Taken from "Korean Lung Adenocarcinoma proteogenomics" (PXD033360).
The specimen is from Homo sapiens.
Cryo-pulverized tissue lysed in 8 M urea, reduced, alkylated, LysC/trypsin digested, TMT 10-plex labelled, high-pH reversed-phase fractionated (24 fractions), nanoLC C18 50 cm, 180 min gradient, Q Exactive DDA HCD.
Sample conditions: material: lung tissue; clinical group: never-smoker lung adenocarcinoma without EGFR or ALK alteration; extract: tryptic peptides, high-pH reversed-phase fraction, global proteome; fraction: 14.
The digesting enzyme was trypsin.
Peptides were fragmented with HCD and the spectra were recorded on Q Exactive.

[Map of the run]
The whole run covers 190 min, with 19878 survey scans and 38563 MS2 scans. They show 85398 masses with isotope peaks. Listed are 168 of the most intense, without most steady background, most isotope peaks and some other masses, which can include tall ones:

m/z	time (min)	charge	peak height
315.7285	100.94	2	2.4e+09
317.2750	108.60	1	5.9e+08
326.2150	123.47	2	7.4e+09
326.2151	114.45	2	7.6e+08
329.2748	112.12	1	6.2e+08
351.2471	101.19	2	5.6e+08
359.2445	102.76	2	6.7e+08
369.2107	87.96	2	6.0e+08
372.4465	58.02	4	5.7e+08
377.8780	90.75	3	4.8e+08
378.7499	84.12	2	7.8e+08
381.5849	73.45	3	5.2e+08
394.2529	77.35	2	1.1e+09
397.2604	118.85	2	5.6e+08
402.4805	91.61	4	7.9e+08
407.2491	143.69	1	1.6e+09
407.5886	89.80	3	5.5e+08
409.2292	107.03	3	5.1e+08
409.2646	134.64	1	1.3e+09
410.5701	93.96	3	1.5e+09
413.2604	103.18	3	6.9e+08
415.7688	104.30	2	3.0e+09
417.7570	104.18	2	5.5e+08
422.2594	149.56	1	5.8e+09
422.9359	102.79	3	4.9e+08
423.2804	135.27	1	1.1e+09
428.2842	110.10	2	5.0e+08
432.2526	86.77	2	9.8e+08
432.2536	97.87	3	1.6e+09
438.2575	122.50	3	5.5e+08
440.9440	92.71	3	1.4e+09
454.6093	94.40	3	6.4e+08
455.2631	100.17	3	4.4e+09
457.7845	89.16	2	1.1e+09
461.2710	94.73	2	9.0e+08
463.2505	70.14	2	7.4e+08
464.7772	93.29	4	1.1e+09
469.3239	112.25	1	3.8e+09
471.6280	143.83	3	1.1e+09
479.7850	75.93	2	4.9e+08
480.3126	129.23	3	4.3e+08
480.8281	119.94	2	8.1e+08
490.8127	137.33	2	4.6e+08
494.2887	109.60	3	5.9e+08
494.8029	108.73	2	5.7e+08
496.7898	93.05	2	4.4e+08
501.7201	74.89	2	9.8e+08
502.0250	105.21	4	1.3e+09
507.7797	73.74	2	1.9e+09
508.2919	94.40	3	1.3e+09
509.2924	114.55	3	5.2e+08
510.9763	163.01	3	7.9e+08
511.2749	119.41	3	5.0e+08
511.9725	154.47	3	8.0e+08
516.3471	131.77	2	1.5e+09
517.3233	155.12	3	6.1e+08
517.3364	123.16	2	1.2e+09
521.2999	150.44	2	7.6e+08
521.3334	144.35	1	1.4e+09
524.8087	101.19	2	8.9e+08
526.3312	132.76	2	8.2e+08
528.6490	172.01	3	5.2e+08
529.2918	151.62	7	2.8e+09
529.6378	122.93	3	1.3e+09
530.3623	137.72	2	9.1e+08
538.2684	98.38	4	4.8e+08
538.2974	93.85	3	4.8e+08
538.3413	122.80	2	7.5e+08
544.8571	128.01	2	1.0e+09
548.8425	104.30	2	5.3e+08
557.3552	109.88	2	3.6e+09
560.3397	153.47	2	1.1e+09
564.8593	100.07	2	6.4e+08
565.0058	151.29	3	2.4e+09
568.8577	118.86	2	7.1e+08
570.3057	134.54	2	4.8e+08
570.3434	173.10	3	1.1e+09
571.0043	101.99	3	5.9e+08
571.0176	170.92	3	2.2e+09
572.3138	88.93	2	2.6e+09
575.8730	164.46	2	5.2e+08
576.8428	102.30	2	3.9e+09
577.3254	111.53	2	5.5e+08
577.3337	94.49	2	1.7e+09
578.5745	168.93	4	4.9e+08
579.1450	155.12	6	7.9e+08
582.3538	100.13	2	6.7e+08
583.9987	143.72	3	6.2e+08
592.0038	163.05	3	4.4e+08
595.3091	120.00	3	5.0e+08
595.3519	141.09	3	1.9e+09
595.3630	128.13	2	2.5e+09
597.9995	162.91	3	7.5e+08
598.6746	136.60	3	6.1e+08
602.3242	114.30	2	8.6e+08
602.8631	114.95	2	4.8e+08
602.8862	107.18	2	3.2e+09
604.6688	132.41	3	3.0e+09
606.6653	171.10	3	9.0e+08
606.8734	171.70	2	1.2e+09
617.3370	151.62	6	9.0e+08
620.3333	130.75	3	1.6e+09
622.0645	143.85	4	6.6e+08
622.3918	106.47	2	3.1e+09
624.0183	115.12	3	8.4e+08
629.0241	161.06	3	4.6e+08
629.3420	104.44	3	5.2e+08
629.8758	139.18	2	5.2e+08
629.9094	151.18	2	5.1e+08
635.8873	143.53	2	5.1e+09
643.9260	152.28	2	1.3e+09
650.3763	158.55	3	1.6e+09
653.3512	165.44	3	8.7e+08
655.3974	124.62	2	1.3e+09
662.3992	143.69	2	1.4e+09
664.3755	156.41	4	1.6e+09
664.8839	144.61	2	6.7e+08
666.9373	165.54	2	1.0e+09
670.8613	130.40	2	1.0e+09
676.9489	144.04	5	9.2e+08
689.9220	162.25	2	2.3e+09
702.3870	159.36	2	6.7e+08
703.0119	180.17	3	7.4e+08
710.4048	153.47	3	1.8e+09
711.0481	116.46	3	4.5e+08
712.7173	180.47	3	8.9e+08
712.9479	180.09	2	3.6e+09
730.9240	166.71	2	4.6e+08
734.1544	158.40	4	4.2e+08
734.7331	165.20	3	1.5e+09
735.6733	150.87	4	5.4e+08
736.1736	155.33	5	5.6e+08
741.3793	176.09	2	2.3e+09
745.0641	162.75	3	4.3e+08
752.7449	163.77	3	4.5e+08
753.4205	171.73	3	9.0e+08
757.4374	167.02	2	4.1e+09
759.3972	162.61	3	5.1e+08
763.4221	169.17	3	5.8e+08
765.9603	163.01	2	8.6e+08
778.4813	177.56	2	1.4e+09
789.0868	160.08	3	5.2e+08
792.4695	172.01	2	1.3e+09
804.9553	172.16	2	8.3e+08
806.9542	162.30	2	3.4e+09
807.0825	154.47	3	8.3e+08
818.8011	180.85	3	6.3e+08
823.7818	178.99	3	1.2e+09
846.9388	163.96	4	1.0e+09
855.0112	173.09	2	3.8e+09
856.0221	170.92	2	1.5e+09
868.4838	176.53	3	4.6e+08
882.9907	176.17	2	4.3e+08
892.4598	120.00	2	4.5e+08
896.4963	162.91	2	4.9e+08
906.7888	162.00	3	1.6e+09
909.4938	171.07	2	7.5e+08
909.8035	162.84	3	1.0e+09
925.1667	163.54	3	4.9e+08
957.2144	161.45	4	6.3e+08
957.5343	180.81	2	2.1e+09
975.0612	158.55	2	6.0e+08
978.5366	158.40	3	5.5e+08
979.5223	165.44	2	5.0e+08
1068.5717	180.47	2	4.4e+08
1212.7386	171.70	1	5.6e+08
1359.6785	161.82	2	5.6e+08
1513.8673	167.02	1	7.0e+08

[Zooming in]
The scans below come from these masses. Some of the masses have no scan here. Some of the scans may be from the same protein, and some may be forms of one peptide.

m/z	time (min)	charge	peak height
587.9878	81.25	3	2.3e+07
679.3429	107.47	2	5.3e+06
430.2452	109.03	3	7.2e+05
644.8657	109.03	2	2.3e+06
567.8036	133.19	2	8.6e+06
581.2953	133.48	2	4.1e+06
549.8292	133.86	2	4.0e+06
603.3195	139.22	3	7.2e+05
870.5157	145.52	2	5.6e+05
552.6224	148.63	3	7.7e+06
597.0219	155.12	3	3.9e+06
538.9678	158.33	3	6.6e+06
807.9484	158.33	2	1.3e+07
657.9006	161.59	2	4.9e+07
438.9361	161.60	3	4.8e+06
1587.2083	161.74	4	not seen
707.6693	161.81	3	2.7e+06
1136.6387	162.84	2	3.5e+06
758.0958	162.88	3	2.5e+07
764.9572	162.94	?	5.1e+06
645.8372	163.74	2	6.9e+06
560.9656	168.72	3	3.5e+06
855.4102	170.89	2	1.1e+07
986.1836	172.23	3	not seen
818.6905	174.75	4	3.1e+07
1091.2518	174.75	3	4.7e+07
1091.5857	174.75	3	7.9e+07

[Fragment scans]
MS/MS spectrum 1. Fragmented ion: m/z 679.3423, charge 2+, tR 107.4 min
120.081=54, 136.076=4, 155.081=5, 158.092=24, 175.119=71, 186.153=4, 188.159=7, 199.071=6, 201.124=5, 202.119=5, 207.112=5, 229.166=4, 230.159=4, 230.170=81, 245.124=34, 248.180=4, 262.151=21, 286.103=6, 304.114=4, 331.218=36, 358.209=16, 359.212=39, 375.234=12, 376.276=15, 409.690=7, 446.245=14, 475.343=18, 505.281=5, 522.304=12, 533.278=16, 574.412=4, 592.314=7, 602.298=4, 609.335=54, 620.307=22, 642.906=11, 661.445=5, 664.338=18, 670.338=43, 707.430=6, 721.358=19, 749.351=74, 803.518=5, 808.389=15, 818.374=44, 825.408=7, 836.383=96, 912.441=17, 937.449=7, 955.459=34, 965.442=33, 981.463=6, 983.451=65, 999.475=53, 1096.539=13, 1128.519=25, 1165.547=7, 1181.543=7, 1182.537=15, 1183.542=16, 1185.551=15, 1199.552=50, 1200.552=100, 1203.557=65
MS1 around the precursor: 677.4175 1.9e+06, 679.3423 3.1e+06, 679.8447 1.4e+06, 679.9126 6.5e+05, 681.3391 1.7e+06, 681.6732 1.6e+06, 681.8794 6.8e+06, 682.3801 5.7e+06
Peak assignments:
| m/z | ion |
|---|---|
| 175.12 | y_1 +R |
| 262.15 | y_2 +S |
| 375.23 | y_3 +I |
| 522.30 | y_4 +F |
| 609.34 | y_5 +S |
| 825.41 | y_7 +SE |
| 912.44 | y_8 +S |
| 999.48 | y_9 +S |
| 359.21 | b_1 +(tmt)-E |
| 446.25 | b_2 +S |
| 533.28 | b_3 +S |
| 620.31 | b_4 +S |
| 749.35 | b_5 +E |
| 836.38 | b_6 +S |
| 983.45 | b_7 +F |
| 1096.54 | b_8 +I |
| 158.09 | y_1-NH3 |
| 245.12 | y_2-NH3 |
| 358.21 | y_3-NH3 |
| 592.31 | y_5-NH3 |
| 721.36 | y_6-NH3 |
| 808.39 | y_7-NH3 |
| 981.46 | y_9-H2O |
| 602.30 | b_4-H2O |
| 818.37 | b_6-H2O |
| 965.44 | b_7-H2O |
| 1165.55 | b_9-H2O |
| 331.22 | a_1 |
| 505.28 | a_3 |
| 955.46 | a_7 |
| 670.34 | parent-H2O++ |
| 201.12 | int IS |
| 286.10 | int SSE-H2O |
| 304.11 | int SSE |
| 120.08 | Imm-F |
| 230.17 | cleaved tag |
Assignment: (tmt)-ESSSESFISR
Match confidence: 99%

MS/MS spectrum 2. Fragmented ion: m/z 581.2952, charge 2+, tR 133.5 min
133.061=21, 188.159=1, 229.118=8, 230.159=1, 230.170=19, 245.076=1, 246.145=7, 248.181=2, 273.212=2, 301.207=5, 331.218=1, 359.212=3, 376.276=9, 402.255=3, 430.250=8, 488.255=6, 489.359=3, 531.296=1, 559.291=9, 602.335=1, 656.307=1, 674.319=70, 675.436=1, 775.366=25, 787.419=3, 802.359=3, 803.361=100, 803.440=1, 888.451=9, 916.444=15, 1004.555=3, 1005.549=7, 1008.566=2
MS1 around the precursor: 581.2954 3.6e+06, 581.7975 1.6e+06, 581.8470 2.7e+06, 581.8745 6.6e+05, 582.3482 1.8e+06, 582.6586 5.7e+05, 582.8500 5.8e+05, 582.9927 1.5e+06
Peak assignments:
| m/z | ion |
|---|---|
| 133.06 | y_1 +N |
| 246.15 | y_2 +L |
| 301.21 | b_1 +(tmt)-A |
| 430.25 | b_2 +E |
| 559.29 | b_3 +E |
| 674.32 | b_4 +D |
| 803.36 | b_5 +E |
| 916.44 | b_6 +I |
| 229.12 | y_2-NH3 |
| 656.31 | b_4-H2O |
| 273.21 | a_1 |
| 402.26 | a_2 |
| 531.30 | a_3 |
| 775.37 | a_5 |
| 888.45 | a_6 |
| 245.08 | int ED |
| 230.17 | cleaved tag |
Assignment: (tmt)-AEEDEILN
Match confidence: 99%

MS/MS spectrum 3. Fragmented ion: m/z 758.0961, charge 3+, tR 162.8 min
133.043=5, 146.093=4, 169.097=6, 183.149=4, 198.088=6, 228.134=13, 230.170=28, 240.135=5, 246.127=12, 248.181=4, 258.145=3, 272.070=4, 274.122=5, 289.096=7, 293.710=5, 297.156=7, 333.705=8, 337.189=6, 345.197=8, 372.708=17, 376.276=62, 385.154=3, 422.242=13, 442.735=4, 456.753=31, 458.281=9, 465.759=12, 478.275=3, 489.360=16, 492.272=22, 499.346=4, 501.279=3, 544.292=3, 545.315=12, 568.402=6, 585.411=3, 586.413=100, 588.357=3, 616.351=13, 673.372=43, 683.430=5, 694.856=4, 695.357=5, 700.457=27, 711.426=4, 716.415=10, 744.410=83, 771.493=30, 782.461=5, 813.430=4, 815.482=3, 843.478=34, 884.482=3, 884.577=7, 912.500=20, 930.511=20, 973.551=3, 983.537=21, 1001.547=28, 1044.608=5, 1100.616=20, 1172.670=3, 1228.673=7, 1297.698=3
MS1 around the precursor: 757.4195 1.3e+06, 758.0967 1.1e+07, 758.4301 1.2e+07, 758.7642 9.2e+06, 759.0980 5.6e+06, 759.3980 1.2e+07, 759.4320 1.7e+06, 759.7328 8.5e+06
Peak assignments:
| m/z | ion |
|---|---|
| 376.28 | y_1 +K(tmt) |
| 489.36 | y_2 +I |
| 586.41 | y_3 +P |
| 293.71 | y_3++ |
| 700.46 | y_4 +N |
| 771.49 | y_5 +A |
| 884.58 | y_6 +I |
| 1044.61 | y_7 +C(cam) |
| 1172.67 | y_8 +Q |
| 345.20 | b_1 +(tmt)-D |
| 458.28 | b_2 +L |
| 545.32 | b_3 +S |
| 616.35 | b_4 +A |
| 673.37 | b_5 +G |
| 744.41 | b_6 +A |
| 843.48 | b_7 +V |
| 930.51 | b_8 +S |
| 1001.55 | b_9 +A |
| 1100.62 | b_10 +V |
| 1228.67 | b_11 +Q |
| 568.40 | y_3-H2O |
| 683.43 | y_4-NH3 |
| 912.50 | b_8-H2O |
| 983.54 | b_9-H2O |
| 588.36 | a_4 |
| 716.42 | a_6 |
| 815.48 | a_7 |
| 973.55 | a_9 |
| 228.13 | int VQ |
| 240.14 | int AVS-H2O |
| 246.13 | int C(cam)I-CO |
| 258.15 | int AVS |
| 274.12 | int C(cam)I |
| 289.10 | int QC(cam) |
| 133.04 | Imm-C(cam) |
| 230.17 | cleaved tag |
Assignment: (tmt)-DLSAGAVSAVQC(cam)IANPIK(tmt)
Match confidence: 99%

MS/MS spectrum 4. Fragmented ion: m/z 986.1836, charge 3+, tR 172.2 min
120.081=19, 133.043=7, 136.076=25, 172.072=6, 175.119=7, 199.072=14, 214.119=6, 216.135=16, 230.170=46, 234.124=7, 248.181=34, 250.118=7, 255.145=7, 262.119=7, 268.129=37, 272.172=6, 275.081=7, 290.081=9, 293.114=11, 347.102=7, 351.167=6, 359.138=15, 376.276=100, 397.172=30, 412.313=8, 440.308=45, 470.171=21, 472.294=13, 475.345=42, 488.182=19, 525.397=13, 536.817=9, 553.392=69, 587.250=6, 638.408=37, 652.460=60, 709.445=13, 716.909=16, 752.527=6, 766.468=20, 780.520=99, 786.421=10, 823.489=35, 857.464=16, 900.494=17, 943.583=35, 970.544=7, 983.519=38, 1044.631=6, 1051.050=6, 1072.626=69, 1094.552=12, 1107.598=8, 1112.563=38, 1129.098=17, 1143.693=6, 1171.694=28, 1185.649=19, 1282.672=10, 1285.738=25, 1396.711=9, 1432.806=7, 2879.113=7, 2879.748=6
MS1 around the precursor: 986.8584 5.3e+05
Peak assignments:
| m/z | ion |
|---|---|
| 376.28 | y_1 +K(tmt) |
| 475.35 | y_2 +V |
| 638.41 | y_3 +Y |
| 709.45 | y_4 +A |
| 766.47 | y_5 +G |
| 823.49 | y_6 +G |
| 983.52 | y_7 +C(cam) |
| 1112.56 | y_8 +E |
| 1282.67 | y_10 +GI |
| 1396.71 | y_11 +N |
| 440.31 | b_2 +(tmt)-PL |
| 553.39 | b_3 +I |
| 652.46 | b_4 +V |
| 780.52 | b_5 +Q |
| 943.58 | b_6 +Y |
| 1072.63 | b_7 +E |
| 1171.69 | b_8 +V |
| 1285.74 | b_9 +N |
| 1432.81 | b_10 +F |
| 1094.55 | y_8-H2O |
| 412.31 | a_2 |
| 525.40 | a_3 |
| 752.53 | a_5 |
| 1044.63 | a_7 |
| 1143.69 | a_8 |
| 172.07 | int NG |
| 214.12 | int VN |
| 234.12 | int NF-CO |
| 262.12 | int NF |
| 275.08 | int C(cam)GG |
| 290.08 | int EC(cam) |
| 293.11 | int YE |
| 347.10 | int EC(cam)G |
| 120.08 | Imm-F |
| 133.04 | Imm-C(cam) |
| 136.08 | Imm-Y |
| 230.17 | cleaved tag |
Assignment: (tmt)-PLIVQYEVNFQNGIEC(cam)GGAYVK(tmt)
Match confidence: 90%

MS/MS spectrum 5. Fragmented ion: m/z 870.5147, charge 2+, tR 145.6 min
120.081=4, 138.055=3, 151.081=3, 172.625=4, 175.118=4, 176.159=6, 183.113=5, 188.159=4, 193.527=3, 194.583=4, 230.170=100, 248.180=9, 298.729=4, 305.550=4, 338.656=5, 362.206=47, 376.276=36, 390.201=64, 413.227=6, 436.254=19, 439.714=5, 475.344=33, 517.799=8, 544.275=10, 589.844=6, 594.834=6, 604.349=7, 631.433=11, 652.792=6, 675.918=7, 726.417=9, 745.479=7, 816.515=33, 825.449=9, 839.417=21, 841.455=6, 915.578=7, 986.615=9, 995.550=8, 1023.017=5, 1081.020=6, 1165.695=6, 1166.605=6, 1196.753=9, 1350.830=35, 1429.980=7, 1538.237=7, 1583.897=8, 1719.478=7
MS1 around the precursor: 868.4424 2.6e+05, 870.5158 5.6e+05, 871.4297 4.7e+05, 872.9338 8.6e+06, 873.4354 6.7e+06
Peak assignments:
| m/z | ion |
|---|---|
| 376.28 | y_1 +K(tmt) |
| 475.34 | y_2 +V |
| 631.43 | y_4 +GV |
| 745.48 | y_5 +N |
| 816.52 | y_6 +A |
| 915.58 | y_7 +V |
| 986.62 | y_8 +A |
| 1196.75 | y_10 +PL |
| 1350.83 | y_12 +PG |
| 675.92 | y_12++ |
| 390.20 | b_1 +(tmt)-C(cam) |
| 544.28 | b_3 +PG |
| 825.45 | b_6 +PLA |
| 995.55 | b_8 +VA |
| 362.21 | a_1 |
| 436.25 | int PGPLA |
| 230.17 | cleaved tag |
Assignment: (tmt)-C(cam)PGPLAVANGVVK(tmt)
Match confidence: 99%

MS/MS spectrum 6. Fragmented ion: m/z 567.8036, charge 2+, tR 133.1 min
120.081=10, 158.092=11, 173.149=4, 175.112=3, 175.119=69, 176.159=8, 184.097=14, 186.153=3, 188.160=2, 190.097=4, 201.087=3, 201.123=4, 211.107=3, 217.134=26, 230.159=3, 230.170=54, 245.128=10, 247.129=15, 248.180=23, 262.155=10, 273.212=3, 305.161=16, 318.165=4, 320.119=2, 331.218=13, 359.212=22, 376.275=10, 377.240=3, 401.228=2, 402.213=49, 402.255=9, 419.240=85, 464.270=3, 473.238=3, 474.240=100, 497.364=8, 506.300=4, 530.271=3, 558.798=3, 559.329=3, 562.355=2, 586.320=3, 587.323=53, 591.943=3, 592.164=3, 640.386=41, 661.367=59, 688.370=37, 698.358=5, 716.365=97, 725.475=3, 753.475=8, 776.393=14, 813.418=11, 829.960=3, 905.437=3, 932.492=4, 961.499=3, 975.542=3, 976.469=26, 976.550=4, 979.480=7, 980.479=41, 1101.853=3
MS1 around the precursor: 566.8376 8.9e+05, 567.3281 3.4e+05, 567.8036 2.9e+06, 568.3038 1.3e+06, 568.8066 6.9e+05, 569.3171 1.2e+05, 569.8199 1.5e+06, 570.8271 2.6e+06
Peak assignments:
| m/z | ion |
|---|---|
| 175.12 | y_1 +R |
| 419.24 | y_3 +PF |
| 661.37 | y_5 +LE |
| 776.39 | y_6 +D |
| 359.21 | b_1 +(tmt)-E |
| 474.24 | b_2 +D |
| 587.32 | b_3 +L |
| 716.37 | b_4 +E |
| 813.42 | b_5 +P |
| 158.09 | y_1-NH3 |
| 305.16 | y_2-NH3 |
| 401.23 | y_3-H2O |
| 402.21 | y_3-NH3 |
| 530.27 | y_4-H2O |
| 698.36 | b_4-H2O |
| 331.22 | a_1 |
| 559.33 | a_3 |
| 688.37 | a_4 |
| 558.80 | parent-H2O++ |
| 217.13 | int PF-CO |
| 245.13 | int PF |
| 120.08 | Imm-F |
| 230.17 | cleaved tag |
Assignment: (tmt)-EDLEPFR
Match confidence: 99%

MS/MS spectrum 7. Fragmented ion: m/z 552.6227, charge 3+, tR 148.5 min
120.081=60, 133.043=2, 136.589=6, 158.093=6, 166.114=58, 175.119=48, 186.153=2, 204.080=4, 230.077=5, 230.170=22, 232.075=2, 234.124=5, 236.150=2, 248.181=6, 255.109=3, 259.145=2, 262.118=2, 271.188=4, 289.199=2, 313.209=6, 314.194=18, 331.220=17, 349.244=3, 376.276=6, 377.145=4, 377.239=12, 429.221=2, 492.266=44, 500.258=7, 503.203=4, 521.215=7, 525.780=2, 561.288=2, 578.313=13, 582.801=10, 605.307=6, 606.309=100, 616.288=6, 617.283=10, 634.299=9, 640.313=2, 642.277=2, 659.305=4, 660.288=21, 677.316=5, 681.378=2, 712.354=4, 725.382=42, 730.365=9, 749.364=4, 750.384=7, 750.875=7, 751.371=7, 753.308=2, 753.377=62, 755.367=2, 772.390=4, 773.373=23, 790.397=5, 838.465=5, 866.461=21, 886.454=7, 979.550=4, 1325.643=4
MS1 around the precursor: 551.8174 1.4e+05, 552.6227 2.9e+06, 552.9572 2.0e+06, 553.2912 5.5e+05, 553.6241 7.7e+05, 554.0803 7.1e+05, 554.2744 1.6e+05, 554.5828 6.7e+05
Peak assignments:
| m/z | ion |
|---|---|
| 175.12 | y_1 +R |
| 331.22 | y_2 +R |
| 166.11 | y_2++ |
| 259.15 | y_4++ +AD |
| 677.32 | y_5 +C(cam) |
| 790.40 | y_6 +I |
| 525.78 | y_8++ +FI |
| 582.80 | y_9++ +N |
| 640.31 | y_10++ +D |
| 377.24 | b_1 +(tmt)-F |
| 492.27 | b_2 +D |
| 606.31 | b_3 +N |
| 753.38 | b_4 +F |
| 866.46 | b_5 +I |
| 979.55 | b_6 +I |
| 1325.64 | b_9 +C(cam)AD |
| 158.09 | y_1-NH3 |
| 313.21 | y_2-H2O |
| 314.19 | y_2-NH3 |
| 429.22 | y_3-NH3 |
| 500.26 | y_4-NH3 |
| 659.31 | y_5-H2O |
| 660.29 | y_5-NH3 |
| 772.39 | y_6-H2O |
| 773.37 | y_6-NH3 |
| 886.45 | y_7-NH3 |
| 349.24 | a_1 |
| 578.31 | a_3 |
| 725.38 | a_4 |
| 838.47 | a_5 |
| 204.08 | int C(cam)A-CO |
| 230.08 | int DN |
| 232.08 | int C(cam)A |
| 234.12 | int NF-CO |
| 262.12 | int NF |
| 377.15 | int DNF |
| 503.20 | int C(cam)ADR |
| 120.08 | Imm-F |
| 133.04 | Imm-C(cam) |
| 230.17 | cleaved tag |
Assignment: (tmt)-FDNFIIC(cam)ADRR
Match confidence: 99%

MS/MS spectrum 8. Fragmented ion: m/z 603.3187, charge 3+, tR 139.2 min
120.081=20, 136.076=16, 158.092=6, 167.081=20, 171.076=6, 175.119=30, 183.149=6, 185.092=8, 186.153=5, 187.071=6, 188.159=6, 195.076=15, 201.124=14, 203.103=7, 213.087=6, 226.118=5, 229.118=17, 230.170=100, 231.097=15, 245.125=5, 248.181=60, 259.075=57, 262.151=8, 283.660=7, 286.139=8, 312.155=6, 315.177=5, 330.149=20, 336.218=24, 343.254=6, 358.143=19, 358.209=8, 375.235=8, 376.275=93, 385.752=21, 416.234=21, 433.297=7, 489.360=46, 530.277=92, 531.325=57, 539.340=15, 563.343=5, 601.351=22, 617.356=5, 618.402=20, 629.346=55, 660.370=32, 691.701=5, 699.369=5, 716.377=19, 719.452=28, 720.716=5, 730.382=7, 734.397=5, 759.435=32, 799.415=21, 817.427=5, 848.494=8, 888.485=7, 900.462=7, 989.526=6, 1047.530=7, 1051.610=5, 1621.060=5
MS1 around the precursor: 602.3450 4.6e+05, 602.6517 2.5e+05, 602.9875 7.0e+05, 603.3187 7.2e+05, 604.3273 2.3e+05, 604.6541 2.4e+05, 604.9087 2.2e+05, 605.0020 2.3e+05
Peak assignments:
| m/z | ion |
|---|---|
| 175.12 | y_1 +R |
| 262.15 | y_2 +S |
| 375.24 | y_3 +L |
| 531.33 | y_5 +GV |
| 660.37 | y_6 +E |
| 759.44 | y_7 +V |
| 888.49 | y_8 +E |
| 989.53 | y_9 +T |
| 416.23 | b_2 +(tmt)-GE |
| 530.28 | b_3 +N |
| 629.35 | b_4 +V |
| 716.38 | b_5 +S |
| 817.43 | b_6 +T |
| 158.09 | y_1-NH3 |
| 245.13 | y_2-NH3 |
| 358.21 | y_3-NH3 |
| 799.42 | b_6-H2O |
| 900.46 | b_7-H2O |
| 601.35 | a_4 |
| 286.14 | int VEG |
| 230.17 | cleaved tag |
Assignment: (tmt)-GENVSTTEVEGVLSR picked at isotope +2
Match confidence: 99%

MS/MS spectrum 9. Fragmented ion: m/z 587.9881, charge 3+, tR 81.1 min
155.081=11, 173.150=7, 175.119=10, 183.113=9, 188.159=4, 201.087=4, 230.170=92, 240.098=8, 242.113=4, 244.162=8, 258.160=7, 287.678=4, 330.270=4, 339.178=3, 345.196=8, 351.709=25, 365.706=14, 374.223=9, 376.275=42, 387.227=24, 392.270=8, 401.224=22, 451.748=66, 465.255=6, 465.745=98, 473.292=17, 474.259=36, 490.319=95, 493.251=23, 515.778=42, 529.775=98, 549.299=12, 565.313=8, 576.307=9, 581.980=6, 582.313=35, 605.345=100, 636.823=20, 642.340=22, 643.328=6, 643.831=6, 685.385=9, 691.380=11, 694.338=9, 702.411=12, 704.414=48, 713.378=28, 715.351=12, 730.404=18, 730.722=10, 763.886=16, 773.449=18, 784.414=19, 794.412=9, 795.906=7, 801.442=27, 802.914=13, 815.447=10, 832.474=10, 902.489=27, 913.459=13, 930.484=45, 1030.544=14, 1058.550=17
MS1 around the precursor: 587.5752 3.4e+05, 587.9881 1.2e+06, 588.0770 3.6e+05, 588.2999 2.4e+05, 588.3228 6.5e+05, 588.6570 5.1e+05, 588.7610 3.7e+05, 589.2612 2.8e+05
Peak assignments:
| m/z | ion |
|---|---|
| 376.28 | y_1 +K(tmt) |
| 490.32 | y_2 +N |
| 605.35 | y_3 +D |
| 704.41 | y_4 +V |
| 832.47 | y_5 +Q |
| 258.16 | b_2++ +(tmt)-RE |
| 730.40 | b_5 +SGA |
| 365.71 | b_5++ |
| 801.44 | b_6 +A |
| 401.22 | b_6++ |
| 930.48 | b_7 +E |
| 465.75 | b_7++ |
| 1058.55 | b_8 +Q |
| 529.78 | b_8++ |
| 636.82 | b_10++ +VD |
| 473.29 | y_2-NH3 |
| 815.45 | y_5-NH3 |
| 642.34 | b_4-NH3 |
| 713.38 | b_5-NH3 |
| 784.41 | b_6-NH3 |
| 913.46 | b_7-NH3 |
| 702.41 | a_5 |
| 773.45 | a_6 |
| 902.49 | a_7 |
| 1030.54 | a_8 |
| 581.98 | parent-H2O+++ |
| 582.31 | parent-NH3+++ |
| 201.09 | int AE |
| 230.17 | cleaved tag |
Assignment: (tmt)-RESGAAEQVDNK(tmt)
Match confidence: 99%

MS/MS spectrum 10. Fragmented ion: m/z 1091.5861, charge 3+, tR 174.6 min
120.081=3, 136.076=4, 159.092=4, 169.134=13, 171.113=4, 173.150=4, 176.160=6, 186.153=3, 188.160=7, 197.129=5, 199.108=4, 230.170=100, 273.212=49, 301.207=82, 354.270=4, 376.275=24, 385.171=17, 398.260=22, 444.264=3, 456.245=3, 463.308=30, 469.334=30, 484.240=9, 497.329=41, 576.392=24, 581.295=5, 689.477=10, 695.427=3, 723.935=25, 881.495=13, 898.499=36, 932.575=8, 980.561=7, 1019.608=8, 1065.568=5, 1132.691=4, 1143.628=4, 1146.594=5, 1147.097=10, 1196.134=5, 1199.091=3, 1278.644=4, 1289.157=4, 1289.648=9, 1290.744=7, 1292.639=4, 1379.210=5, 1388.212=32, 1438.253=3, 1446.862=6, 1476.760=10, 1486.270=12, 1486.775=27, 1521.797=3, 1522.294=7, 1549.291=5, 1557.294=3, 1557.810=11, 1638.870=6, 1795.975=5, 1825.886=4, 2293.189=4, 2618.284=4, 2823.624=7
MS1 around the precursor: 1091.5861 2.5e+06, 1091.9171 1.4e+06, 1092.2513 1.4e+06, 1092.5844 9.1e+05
Peak assignments:
| m/z | ion |
|---|---|
| 376.28 | y_1 +K(tmt) |
| 463.31 | y_2 +S |
| 576.39 | y_3 +L |
| 689.48 | y_4 +I |
| 932.58 | y_6 +GW |
| 1019.61 | y_7 +S |
| 1132.69 | y_8 +L |
| 1446.86 | y_11 +RGT |
| 723.94 | y_11++ |
| 1795.98 | y_14 +SFD |
| 898.50 | y_14++ |
| 1146.59 | y_18++ |
| 1196.13 | y_19++ +V |
| 1289.16 | y_21++ +GE |
| 1388.21 | y_23++ +PT |
| 1486.27 | y_25++ +PV |
| 301.21 | b_1 +(tmt)-A |
| 398.26 | b_2 +P |
| 497.33 | b_3 +V |
| 695.43 | b_5 +PT |
| 881.50 | b_7 +GE |
| 980.56 | b_8 +V |
| 1143.63 | b_9 +Y |
| 1476.76 | b_12 +FAD |
| 1825.89 | b_15 +SFD |
| 1199.09 | b_21++ |
| 1379.21 | y_23-H2O++ |
| 273.21 | a_1 |
| 469.33 | a_3 |
| 169.13 | int PV-CO |
| 171.11 | int PT-CO |
| 197.13 | int PV |
| 199.11 | int PT |
| 385.17 | int PTGE |
| 484.24 | int PTGEV |
| 581.30 | int PVPTGE |
| 120.08 | Imm-F |
| 136.08 | Imm-Y |
| 159.09 | Imm-W |
| 230.17 | cleaved tag |
| 1147.10 | y_18++ M+1 |
| 1289.65 | y_21++ M+1 |
| 1486.78 | y_25++ M+1 |
Assignment: (tmt)-APVPTGEVYFADSFDRGTLSGWILSK(tmt) picked at isotope +1
Match confidence: 99%

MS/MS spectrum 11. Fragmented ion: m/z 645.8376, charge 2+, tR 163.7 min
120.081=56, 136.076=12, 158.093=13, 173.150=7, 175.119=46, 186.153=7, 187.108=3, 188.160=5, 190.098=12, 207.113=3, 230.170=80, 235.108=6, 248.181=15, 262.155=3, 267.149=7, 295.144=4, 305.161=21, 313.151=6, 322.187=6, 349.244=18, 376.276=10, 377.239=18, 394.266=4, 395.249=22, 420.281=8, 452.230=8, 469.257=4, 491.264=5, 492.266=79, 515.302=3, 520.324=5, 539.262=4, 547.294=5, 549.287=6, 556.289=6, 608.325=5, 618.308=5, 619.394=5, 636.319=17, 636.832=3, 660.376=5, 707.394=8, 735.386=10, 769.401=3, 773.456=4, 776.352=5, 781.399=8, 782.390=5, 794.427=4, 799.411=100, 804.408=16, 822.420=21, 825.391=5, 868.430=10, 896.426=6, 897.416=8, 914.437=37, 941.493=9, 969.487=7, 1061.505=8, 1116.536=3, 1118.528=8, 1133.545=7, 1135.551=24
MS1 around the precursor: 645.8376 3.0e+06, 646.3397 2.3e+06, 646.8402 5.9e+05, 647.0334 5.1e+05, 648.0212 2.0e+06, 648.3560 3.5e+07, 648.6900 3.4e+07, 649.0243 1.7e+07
Peak assignments:
| m/z | ion |
|---|---|
| 175.12 | y_1 +R |
| 322.19 | y_2 +F |
| 469.26 | y_3 +F |
| 556.29 | y_4 +S |
| 799.41 | y_7 +GSV |
| 914.44 | y_8 +N(deam) |
| 377.24 | b_1 +(tmt)-F |
| 492.27 | b_2 +N(deam) |
| 549.29 | b_3 +G |
| 636.32 | b_4 +S |
| 735.39 | b_5 +V |
| 822.42 | b_6 +S |
| 969.49 | b_7 +F |
| 158.09 | y_1-NH3 |
| 305.16 | y_2-NH3 |
| 452.23 | y_3-NH3 |
| 539.26 | y_4-NH3 |
| 781.40 | y_7-H2O |
| 782.39 | y_7-NH3 |
| 896.43 | y_8-H2O |
| 897.42 | y_8-NH3 |
| 618.31 | b_4-H2O |
| 804.41 | b_6-H2O |
| 349.24 | a_1 |
| 608.33 | a_4 |
| 707.39 | a_5 |
| 794.43 | a_6 |
| 941.49 | a_7 |
| 636.83 | parent-H2O++ |
| 187.11 | int SV |
| 207.11 | int SF-CO |
| 235.11 | int SF |
| 267.15 | int FF-CO |
| 295.14 | int FF |
| 120.08 | Imm-F |
| 230.17 | cleaved tag |
Assignment: (tmt)-FN(deam)GSVSFFR
Match confidence: 99%

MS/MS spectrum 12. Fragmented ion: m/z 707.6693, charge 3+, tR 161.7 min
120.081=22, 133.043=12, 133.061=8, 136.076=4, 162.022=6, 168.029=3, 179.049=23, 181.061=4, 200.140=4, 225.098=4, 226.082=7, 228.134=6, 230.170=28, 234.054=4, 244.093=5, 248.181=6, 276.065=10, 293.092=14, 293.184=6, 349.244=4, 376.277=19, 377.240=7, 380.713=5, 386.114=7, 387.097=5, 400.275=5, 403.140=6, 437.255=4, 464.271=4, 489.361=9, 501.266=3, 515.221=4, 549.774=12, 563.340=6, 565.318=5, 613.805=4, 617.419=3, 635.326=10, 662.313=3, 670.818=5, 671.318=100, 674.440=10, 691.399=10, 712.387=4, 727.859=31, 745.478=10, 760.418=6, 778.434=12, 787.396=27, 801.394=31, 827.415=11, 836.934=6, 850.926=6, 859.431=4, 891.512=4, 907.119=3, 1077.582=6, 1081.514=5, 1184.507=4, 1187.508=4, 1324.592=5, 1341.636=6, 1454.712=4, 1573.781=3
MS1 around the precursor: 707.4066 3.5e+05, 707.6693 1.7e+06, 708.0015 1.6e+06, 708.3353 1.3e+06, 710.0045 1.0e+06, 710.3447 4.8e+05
Peak assignments:
| m/z | ion |
|---|---|
| 179.05 | y_1 +C(cam) |
| 293.09 | y_2 +N |
| 377.24 | b_1 +(tmt)-F |
| 464.27 | b_2 +S |
| 565.32 | b_3 +T |
| 712.39 | b_4 +F |
| 827.42 | b_5 +D |
| 549.77 | b_7++ +RD |
| 613.81 | b_8++ +Q |
| 1341.64 | b_9 +D |
| 671.32 | b_9++ |
| 1454.71 | b_10 +L |
| 727.86 | b_10++ |
| 801.39 | b_11++ +F |
| 850.93 | b_12++ +V |
| 276.07 | y_2-NH3 |
| 403.14 | y_3-H2O |
| 1081.51 | b_7-NH3 |
| 1324.59 | b_9-NH3 |
| 662.31 | b_9-H2O++ |
| 349.24 | a_1 |
| 200.14 | int VQ-CO |
| 228.13 | int VQ |
| 244.09 | int DQ |
| 515.22 | int DRDQ |
| 120.08 | Imm-F |
| 133.04 | Imm-C(cam) |
| 230.17 | cleaved tag |
Assignment: (tmt)-FSTFDRDQDLFVQNC(cam)
Match confidence: 99%

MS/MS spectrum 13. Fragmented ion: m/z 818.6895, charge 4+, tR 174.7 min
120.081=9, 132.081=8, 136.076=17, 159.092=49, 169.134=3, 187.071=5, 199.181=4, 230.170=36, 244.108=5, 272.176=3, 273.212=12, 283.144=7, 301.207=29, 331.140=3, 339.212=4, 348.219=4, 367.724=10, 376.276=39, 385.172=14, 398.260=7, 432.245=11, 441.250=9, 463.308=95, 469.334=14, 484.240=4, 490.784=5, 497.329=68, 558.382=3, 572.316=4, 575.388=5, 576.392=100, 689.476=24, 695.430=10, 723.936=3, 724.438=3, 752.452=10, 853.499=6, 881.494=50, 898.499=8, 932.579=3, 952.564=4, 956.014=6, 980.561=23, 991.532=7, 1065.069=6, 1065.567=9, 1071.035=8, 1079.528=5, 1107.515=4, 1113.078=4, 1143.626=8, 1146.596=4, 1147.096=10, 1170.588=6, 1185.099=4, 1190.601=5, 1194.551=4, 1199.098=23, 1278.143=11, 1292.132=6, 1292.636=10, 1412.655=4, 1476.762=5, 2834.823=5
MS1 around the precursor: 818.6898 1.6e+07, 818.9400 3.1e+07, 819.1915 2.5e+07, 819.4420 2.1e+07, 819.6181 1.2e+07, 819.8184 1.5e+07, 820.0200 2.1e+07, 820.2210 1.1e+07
Peak assignments:
| m/z | ion |
|---|---|
| 376.28 | y_1 +K(tmt) |
| 463.31 | y_2 +S |
| 576.39 | y_3 +L |
| 689.48 | y_4 +I |
| 932.58 | y_6 +GW |
| 723.94 | y_11++ |
| 898.50 | y_14++ +SFD |
| 956.01 | y_15++ +D |
| 991.53 | y_16++ +A |
| 1065.07 | y_17++ +F |
| 1146.60 | y_18++ +Y |
| 301.21 | b_1 +(tmt)-A |
| 398.26 | b_2 +P |
| 497.33 | b_3 +V |
| 695.43 | b_5 +PT |
| 752.45 | b_6 +G |
| 881.49 | b_7 +E |
| 980.56 | b_8 +V |
| 1143.63 | b_9 +Y |
| 1476.76 | b_12 +FAD |
| 1170.59 | b_20++ |
| 1199.10 | b_21++ +G |
| 1292.13 | b_22++ +W |
| 558.38 | y_3-H2O |
| 273.21 | a_1 |
| 469.33 | a_3 |
| 853.50 | a_7 |
| 952.56 | a_8 |
| 187.07 | int GE |
| 244.11 | int GW |
| 331.14 | int SGW |
| 385.17 | int PTGE |
| 484.24 | int PTGEV |
| 120.08 | Imm-F |
| 136.08 | Imm-Y |
| 159.09 | Imm-W |
| 230.17 | cleaved tag |
| 724.44 | y_11++ M+1 |
| 1065.57 | y_17++ M+1 |
| 1147.10 | y_18++ M+1 |
| 1292.64 | b_22++ M+1 |
Assignment: (tmt)-APVPTGEVYFADSFDRGTLSGWILSK(tmt)
Match confidence: 99%

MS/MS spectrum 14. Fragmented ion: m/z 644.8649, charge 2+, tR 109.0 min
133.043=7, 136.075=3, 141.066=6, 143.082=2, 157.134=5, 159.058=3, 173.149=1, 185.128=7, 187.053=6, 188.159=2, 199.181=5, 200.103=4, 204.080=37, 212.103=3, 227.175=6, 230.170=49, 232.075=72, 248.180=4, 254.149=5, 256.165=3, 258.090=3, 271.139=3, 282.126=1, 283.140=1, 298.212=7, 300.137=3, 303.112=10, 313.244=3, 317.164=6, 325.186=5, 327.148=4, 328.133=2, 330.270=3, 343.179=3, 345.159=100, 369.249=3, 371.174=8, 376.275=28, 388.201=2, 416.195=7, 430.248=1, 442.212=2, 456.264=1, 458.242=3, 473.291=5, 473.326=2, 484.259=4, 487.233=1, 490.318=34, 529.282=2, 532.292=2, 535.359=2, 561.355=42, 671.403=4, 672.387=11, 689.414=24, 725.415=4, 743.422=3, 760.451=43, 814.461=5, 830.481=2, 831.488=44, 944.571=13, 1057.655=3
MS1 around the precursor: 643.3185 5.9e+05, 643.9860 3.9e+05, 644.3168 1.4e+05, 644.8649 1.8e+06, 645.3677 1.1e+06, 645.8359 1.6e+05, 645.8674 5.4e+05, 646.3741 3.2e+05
Peak assignments:
| m/z | ion |
|---|---|
| 376.28 | y_1 +K(tmt) |
| 490.32 | y_2 +N |
| 561.36 | y_3 +A |
| 689.41 | y_4 +Q |
| 760.45 | y_5 +A |
| 831.49 | y_6 +A |
| 944.57 | y_7 +L |
| 1057.66 | y_8 +L |
| 232.08 | b_2 +C(cam)A |
| 345.16 | b_3 +L |
| 458.24 | b_4 +L |
| 529.28 | b_5 +A |
| 473.29 | y_2-NH3 |
| 671.40 | y_4-H2O |
| 672.39 | y_4-NH3 |
| 743.42 | y_5-NH3 |
| 814.46 | y_6-NH3 |
| 327.15 | b_3-H2O |
| 133.04 | a_1 |
| 204.08 | a_2 |
| 317.16 | a_3 |
| 430.25 | a_4 |
| 143.08 | int AA |
| 157.13 | int AL-CO |
| 185.13 | int AL |
| 199.18 | int LL-CO |
| 200.10 | int AQ |
| 227.18 | int LL |
| 256.17 | int LAA |
| 271.14 | int AAQ |
| 298.21 | int ALL |
| 369.25 | int ALLA |
| 230.17 | cleaved tag |
Assignment: C(cam)ALLAAQANK(tmt)
Match confidence: 99%

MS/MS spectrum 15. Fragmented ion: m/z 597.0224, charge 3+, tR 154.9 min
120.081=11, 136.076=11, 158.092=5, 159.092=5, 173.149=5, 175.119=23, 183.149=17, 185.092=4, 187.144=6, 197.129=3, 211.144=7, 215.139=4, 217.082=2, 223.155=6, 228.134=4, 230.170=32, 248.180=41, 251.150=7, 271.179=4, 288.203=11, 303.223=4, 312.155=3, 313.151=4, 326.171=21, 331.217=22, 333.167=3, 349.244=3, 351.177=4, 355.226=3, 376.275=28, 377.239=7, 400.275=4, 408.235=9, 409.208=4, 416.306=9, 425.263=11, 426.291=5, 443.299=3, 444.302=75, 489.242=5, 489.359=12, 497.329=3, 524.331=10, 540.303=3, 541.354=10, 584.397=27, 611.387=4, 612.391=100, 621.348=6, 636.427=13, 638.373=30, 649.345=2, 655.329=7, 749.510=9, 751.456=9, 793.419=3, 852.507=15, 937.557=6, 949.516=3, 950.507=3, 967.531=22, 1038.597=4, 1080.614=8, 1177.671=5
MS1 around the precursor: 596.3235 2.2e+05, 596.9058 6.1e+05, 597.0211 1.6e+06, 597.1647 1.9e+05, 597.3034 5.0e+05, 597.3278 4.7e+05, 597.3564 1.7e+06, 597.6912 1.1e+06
Peak assignments:
| m/z | ion |
|---|---|
| 175.12 | y_1 +R |
| 288.20 | y_2 +L |
| 425.26 | y_3 +H |
| 524.33 | y_4 +V |
| 638.37 | y_5 +N |
| 751.46 | y_6 +I |
| 852.51 | y_7 +T |
| 967.53 | y_8 +D |
| 1080.61 | y_9 +L |
| 1177.67 | y_10 +P |
| 331.22 | b_1 +(tmt)-T |
| 444.30 | b_2 +L |
| 541.35 | b_3 +P |
| 612.39 | b_4 +A |
| 937.56 | b_7 +PLD |
| 1038.60 | b_8 +T |
| 158.09 | y_1-NH3 |
| 271.18 | y_2-NH3 |
| 408.24 | y_3-NH3 |
| 621.35 | y_5-NH3 |
| 949.52 | y_8-H2O |
| 950.51 | y_8-NH3 |
| 426.29 | b_2-H2O |
| 303.22 | a_1 |
| 416.31 | a_2 |
| 584.40 | a_4 |
| 183.15 | int LP-CO |
| 187.14 | int TI-CO |
| 197.13 | int TI-H2O |
| 211.14 | int LP |
| 215.14 | int TI |
| 217.08 | int DT |
| 223.16 | int HL-CO |
| 228.13 | int IN |
| 251.15 | int HL |
| 326.17 | int PLD |
| 351.18 | int NVH |
| 540.30 | int PLDTI |
| 230.17 | cleaved tag |
Assignment: (tmt)-TLPAPLDTINVHLR
Match confidence: 99%

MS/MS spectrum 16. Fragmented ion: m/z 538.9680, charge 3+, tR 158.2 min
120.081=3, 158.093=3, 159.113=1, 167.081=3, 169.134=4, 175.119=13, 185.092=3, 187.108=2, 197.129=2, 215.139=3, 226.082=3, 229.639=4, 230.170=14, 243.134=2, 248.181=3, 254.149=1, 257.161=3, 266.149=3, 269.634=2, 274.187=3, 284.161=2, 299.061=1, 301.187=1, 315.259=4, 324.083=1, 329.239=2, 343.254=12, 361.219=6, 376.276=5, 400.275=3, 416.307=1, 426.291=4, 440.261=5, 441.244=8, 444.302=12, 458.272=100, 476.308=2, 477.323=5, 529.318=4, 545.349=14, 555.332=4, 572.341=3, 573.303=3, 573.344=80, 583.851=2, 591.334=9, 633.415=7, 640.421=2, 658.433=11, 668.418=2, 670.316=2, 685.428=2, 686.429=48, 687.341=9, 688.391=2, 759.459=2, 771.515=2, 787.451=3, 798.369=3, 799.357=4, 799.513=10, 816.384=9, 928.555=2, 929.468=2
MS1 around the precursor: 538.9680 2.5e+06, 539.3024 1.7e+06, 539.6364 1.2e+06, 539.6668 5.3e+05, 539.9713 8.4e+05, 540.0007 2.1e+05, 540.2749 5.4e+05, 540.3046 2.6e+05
Peak assignments:
| m/z | ion |
|---|---|
| 175.12 | y_1 +R |
| 274.19 | y_2 +V |
| 361.22 | y_3 +S |
| 458.27 | y_4 +P |
| 229.64 | y_4++ |
| 573.30 | y_5 +D |
| 687.34 | y_6 +N |
| 816.38 | y_7 +E |
| 929.47 | y_8 +L |
| 343.25 | b_1 +(tmt)-L |
| 444.30 | b_2 +T |
| 573.34 | b_3 +E |
| 686.43 | b_4 +L |
| 799.51 | b_5 +L |
| 928.56 | b_6 +E |
| 158.09 | y_1-NH3 |
| 257.16 | y_2-NH3 |
| 440.26 | y_4-H2O |
| 441.24 | y_4-NH3 |
| 670.32 | y_6-NH3 |
| 798.37 | y_7-H2O |
| 799.36 | y_7-NH3 |
| 426.29 | b_2-H2O |
| 555.33 | b_3-H2O |
| 668.42 | b_4-H2O |
| 315.26 | a_1 |
| 416.31 | a_2 |
| 545.35 | a_3 |
| 658.43 | a_4 |
| 771.52 | a_5 |
| 159.11 | int SV-CO |
| 167.08 | int PS-H2O |
| 185.09 | int PS |
| 187.11 | int SV |
| 215.14 | int EL-CO |
| 243.13 | int EL |
| 266.15 | int PSV-H2O |
| 284.16 | int PSV |
| 230.17 | cleaved tag |
Assignment: (tmt)-LTELLENDPSVR
Match confidence: 99%
Another precursor seems to contribute: (tmt)-VFDPVPVGVTK(tmt), charge 3, m/z 539.33; its peaks: y_1 376.28, b_2 476.31, y_2 477.32, b_3 591.33, y_4 633.42, b_4 688.39, b_5 787.45

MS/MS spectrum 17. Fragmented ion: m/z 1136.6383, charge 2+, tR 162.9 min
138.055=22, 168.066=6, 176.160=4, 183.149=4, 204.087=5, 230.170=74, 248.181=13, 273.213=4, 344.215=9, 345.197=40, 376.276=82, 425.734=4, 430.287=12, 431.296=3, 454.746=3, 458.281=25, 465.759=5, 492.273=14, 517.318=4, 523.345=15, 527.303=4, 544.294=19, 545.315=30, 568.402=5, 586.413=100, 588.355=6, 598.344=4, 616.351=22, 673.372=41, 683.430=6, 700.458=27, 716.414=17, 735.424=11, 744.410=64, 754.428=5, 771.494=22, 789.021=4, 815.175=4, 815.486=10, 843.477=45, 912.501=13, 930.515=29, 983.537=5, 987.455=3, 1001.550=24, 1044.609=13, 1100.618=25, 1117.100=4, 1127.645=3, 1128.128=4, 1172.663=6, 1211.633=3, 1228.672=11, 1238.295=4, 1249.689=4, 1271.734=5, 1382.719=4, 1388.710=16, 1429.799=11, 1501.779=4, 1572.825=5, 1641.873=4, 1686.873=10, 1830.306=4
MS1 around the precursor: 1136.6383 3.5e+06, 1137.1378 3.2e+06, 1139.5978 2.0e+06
Same neutral mass as scan 3, in a different charge state and at about the same time. The peaks in common include scan 3's b_10, b_11, y_1, y_3, y_4, y_5, y_7 and y_8.
Peak assignments:
| m/z | ion |
|---|---|
| 376.28 | y_1 +K(tmt) |
| 586.41 | y_3 +PI |
| 700.46 | y_4 +N |
| 771.49 | y_5 +A |
| 1044.61 | y_7 +C(cam)I |
| 1172.66 | y_8 +Q |
| 1271.73 | y_9 +V |
| 1429.80 | y_11 +SA |
| 345.20 | b_1 +(tmt)-D |
| 458.28 | b_2 +L |
| 545.32 | b_3 +S |
| 616.35 | b_4 +A |
| 673.37 | b_5 +G |
| 744.41 | b_6 +A |
| 843.48 | b_7 +V |
| 930.52 | b_8 +S |
| 1001.55 | b_9 +A |
| 1100.62 | b_10 +V |
| 1228.67 | b_11 +Q |
| 1388.71 | b_12 +C(cam) |
| 1501.78 | b_13 +I |
| 1572.83 | b_14 +A |
| 1686.87 | b_15 +N |
| 568.40 | y_3-H2O |
| 683.43 | y_4-NH3 |
| 527.30 | b_3-H2O |
| 598.34 | b_4-H2O |
| 912.50 | b_8-H2O |
| 983.54 | b_9-H2O |
| 430.29 | a_2 |
| 517.32 | a_3 |
| 588.36 | a_4 |
| 716.41 | a_6 |
| 815.49 | a_7 |
| 1127.65 | parent-H2O++ |
| 1128.13 | parent-NH3++ |
| 230.17 | cleaved tag |
Assignment: (tmt)-DLSAGAVSAVQC(cam)IANPIK(tmt)
Match confidence: 99%

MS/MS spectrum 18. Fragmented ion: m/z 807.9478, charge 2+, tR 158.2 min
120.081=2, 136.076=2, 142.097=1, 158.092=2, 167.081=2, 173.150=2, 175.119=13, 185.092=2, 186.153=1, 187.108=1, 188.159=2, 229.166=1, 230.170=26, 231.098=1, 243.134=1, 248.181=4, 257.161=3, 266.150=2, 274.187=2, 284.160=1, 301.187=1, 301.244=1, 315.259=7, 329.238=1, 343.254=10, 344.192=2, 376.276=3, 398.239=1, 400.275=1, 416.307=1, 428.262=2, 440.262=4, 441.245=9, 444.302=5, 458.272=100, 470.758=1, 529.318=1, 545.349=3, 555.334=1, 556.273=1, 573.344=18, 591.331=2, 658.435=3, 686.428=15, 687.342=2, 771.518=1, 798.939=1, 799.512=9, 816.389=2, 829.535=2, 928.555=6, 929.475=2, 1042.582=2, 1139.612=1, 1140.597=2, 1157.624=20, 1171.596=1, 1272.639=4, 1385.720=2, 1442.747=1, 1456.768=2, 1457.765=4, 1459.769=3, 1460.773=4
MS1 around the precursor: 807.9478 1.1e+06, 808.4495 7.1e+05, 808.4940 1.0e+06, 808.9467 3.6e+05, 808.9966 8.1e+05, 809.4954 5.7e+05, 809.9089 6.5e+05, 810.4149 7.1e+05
Same neutral mass as scan 16, in a different charge state and at about the same time. Recurring here: that scan's b_5, b_6, y_1, y_2, y_4, y_6, y_7 and y_8.
Peak assignments:
| m/z | ion |
|---|---|
| 175.12 | y_1 +R |
| 274.19 | y_2 +V |
| 458.27 | y_4 +PS |
| 687.34 | y_6 +ND |
| 816.39 | y_7 +E |
| 929.48 | y_8 +L |
| 1171.60 | y_10 +EL |
| 1272.64 | y_11 +T |
| 343.25 | b_1 +(tmt)-L |
| 444.30 | b_2 +T |
| 573.34 | b_3 +E |
| 686.43 | b_4 +L |
| 799.51 | b_5 +L |
| 928.56 | b_6 +E |
| 1157.62 | b_8 +ND |
| 158.09 | y_1-NH3 |
| 257.16 | y_2-NH3 |
| 344.19 | y_3-NH3 |
| 440.26 | y_4-H2O |
| 441.25 | y_4-NH3 |
| 556.27 | y_5-NH3 |
| 555.33 | b_3-H2O |
| 1139.61 | b_8-H2O |
| 1140.60 | b_8-NH3 |
| 315.26 | a_1 |
| 416.31 | a_2 |
| 545.35 | a_3 |
| 658.44 | a_4 |
| 771.52 | a_5 |
| 798.94 | parent-H2O++ |
| 167.08 | int PS-H2O |
| 185.09 | int PS |
| 187.11 | int SV |
| 231.10 | int TE |
| 243.13 | int EL |
| 266.15 | int PSV-H2O |
| 284.16 | int PSV |
| 230.17 | cleaved tag |
Assignment: (tmt)-LTELLENDPSVR
Match confidence: 99%

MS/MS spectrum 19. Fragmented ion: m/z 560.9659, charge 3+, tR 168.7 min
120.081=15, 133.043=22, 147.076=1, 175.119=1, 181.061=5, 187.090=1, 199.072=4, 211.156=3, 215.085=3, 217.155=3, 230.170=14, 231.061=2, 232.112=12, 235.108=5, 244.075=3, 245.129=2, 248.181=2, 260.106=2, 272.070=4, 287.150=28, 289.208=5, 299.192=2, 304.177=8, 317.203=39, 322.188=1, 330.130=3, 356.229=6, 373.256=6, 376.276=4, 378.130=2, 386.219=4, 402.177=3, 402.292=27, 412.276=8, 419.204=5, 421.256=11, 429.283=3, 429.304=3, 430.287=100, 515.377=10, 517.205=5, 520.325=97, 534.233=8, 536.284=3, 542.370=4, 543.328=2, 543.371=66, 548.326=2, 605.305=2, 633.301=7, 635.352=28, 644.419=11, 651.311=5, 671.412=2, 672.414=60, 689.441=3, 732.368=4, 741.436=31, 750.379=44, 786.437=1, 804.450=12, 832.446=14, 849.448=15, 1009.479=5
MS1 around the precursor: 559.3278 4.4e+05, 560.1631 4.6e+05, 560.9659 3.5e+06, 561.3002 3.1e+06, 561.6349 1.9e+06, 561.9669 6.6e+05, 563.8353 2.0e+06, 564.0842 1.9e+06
Peak assignments:
| m/z | ion |
|---|---|
| 217.16 | y_2 +VV |
| 373.26 | y_3 +R |
| 520.33 | y_4 +F |
| 635.35 | y_5 +D |
| 750.38 | y_6 +D |
| 849.45 | y_7 +V |
| 1009.48 | y_8 +C(cam) |
| 317.20 | b_1 +(tmt)-S |
| 430.29 | b_2 +I |
| 543.37 | b_3 +I |
| 672.41 | b_4 +E |
| 832.45 | b_5 +C(cam) |
| 356.23 | y_3-NH3 |
| 732.37 | y_6-H2O |
| 412.28 | b_2-H2O |
| 289.21 | a_1 |
| 402.29 | a_2 |
| 515.38 | a_3 |
| 644.42 | a_4 |
| 804.45 | a_5 |
| 231.06 | int DD |
| 232.11 | int C(cam)V-CO |
| 260.11 | int C(cam)V |
| 304.18 | int FR |
| 330.13 | int VDD |
| 378.13 | int DDF |
| 419.20 | int DFR |
| 534.23 | int DDFR |
| 120.08 | Imm-F |
| 133.04 | Imm-C(cam) |
| 230.17 | cleaved tag |
Assignment: (tmt)-SIIEC(cam)VDDFRVV
Match confidence: 99%

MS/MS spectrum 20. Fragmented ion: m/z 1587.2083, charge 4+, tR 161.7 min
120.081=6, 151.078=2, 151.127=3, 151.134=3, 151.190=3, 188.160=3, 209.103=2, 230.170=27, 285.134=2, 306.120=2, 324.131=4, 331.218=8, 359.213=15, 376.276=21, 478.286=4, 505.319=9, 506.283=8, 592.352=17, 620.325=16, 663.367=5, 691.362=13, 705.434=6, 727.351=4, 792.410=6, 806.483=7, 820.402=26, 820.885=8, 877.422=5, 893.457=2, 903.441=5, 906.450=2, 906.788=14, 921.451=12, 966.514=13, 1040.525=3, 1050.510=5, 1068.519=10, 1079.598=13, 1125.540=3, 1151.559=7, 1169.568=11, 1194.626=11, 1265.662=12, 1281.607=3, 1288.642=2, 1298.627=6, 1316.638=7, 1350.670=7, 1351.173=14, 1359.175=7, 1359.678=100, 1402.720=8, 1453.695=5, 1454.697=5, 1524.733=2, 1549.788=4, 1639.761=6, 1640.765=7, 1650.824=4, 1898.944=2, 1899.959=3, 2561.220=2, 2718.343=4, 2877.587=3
Peak assignments: -
Assignment: unidentified

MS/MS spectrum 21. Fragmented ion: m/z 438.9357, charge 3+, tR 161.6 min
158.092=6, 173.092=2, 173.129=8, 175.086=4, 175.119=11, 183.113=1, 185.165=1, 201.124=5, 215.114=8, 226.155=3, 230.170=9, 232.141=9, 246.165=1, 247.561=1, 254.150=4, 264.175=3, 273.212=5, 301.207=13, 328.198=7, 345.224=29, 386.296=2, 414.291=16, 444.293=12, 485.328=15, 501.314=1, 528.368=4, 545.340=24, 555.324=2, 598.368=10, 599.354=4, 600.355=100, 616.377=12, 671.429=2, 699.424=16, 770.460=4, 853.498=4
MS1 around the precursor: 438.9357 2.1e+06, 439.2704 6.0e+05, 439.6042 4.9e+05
Peak assignments:
| m/z | ion |
|---|---|
| 175.12 | y_1 +R |
| 232.14 | y_2 +G |
| 345.22 | y_3 +L |
| 444.29 | y_4 +V |
| 545.34 | y_5 +T |
| 616.38 | y_6 +A |
| 301.21 | b_1 +(tmt)-A |
| 414.29 | b_2 +L |
| 485.33 | b_3 +A |
| 600.36 | b_4 +D |
| 699.42 | b_5 +V |
| 770.46 | b_6 +A |
| 158.09 | y_1-NH3 |
| 215.11 | y_2-NH3 |
| 328.20 | y_3-NH3 |
| 598.37 | y_6-H2O |
| 599.35 | y_6-NH3 |
| 853.50 | b_7-H2O |
| 273.21 | a_1 |
| 386.30 | a_2 |
| 671.43 | a_5 |
| 173.09 | int AT |
| 173.13 | int TV-CO |
| 183.11 | int TV-H2O |
| 201.12 | int TV |
| 230.17 | cleaved tag |
Assignment: (tmt)-ALADVATVLGR
Match confidence: 99%

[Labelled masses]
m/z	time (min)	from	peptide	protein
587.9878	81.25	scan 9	(tmt)-RESGAAEQVDNK(tmt)	ANKFY1
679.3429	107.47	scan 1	(tmt)-ESSSESFISR	ANKFY1
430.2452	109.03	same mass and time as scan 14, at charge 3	C(cam)ALLAAQANK(tmt)	ANKFY1
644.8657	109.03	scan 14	C(cam)ALLAAQANK(tmt)	ANKFY1
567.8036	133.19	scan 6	(tmt)-EDLEPFR	CANX
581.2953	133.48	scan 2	(tmt)-AEEDEILN	CANX
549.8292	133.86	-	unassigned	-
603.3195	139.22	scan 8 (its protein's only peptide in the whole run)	(tmt)-GENVSTTEVEGVLSR picked at isotope +2	SLC27A1 (rests on one peptide)
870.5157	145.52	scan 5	(tmt)-C(cam)PGPLAVANGVVK(tmt)	SEC23IP
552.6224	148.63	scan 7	(tmt)-FDNFIIC(cam)ADRR	CANX
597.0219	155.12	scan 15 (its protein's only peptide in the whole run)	(tmt)-TLPAPLDTINVHLR	GAA (rests on one peptide)
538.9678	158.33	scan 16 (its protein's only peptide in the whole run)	(tmt)-LTELLENDPSVR	SLC30A9 (rests on one peptide)
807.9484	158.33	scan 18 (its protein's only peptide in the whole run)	(tmt)-LTELLENDPSVR	SLC30A9 (rests on one peptide)
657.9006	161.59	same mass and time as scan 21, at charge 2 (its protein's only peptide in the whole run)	(tmt)-ALADVATVLGR	NCSTN (rests on one peptide)
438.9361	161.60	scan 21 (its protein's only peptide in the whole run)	(tmt)-ALADVATVLGR	NCSTN (rests on one peptide)
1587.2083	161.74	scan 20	unassigned	-
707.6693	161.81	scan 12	(tmt)-FSTFDRDQDLFVQNC(cam)	MFAP4
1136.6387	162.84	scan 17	(tmt)-DLSAGAVSAVQC(cam)IANPIK(tmt)	ASRGL1
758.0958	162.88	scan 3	(tmt)-DLSAGAVSAVQC(cam)IANPIK(tmt)	ASRGL1
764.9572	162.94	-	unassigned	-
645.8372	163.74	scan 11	(tmt)-FN(deam)GSVSFFR	MFAP4
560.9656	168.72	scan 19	(tmt)-SIIEC(cam)VDDFRVV	SEC23IP
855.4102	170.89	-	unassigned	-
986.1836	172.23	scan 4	(tmt)-PLIVQYEVNFQNGIEC(cam)GGAYVK(tmt)	CANX
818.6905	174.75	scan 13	(tmt)-APVPTGEVYFADSFDRGTLSGWILSK(tmt)	CANX
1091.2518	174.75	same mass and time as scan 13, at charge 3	(tmt)-APVPTGEVYFADSFDRGTLSGWILSK(tmt)	CANX
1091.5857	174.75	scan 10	(tmt)-APVPTGEVYFADSFDRGTLSGWILSK(tmt) picked at isotope +1	CANX

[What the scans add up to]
- Scans 1, 9 and 14: 3 peptides of Rabankyrin-5 (ANKFY1, Q9P2R3). These scans cover residues 34-53 and 859-870 of its 1169 residues.
- Scans 2, 4, 6, 7, 10 and 13: 5 peptides of Calnexin (CANX, P27824). These scans cover residues 62-87, 145-166, 409-415, 435-445 and 574-581 of its 592 residues.
- Scans 5 and 19: 2 peptides of SEC23-interacting protein (SEC23IP, Q9Y6Y8). These scans cover residues 463-474 and 604-616 of its 1000 residues.
- Scans 11 and 12: 2 peptides of Microfibril-associated glycoprotein 4 (MFAP4, P55083). These scans cover residues 86-94 and 185-199 of its 255 residues.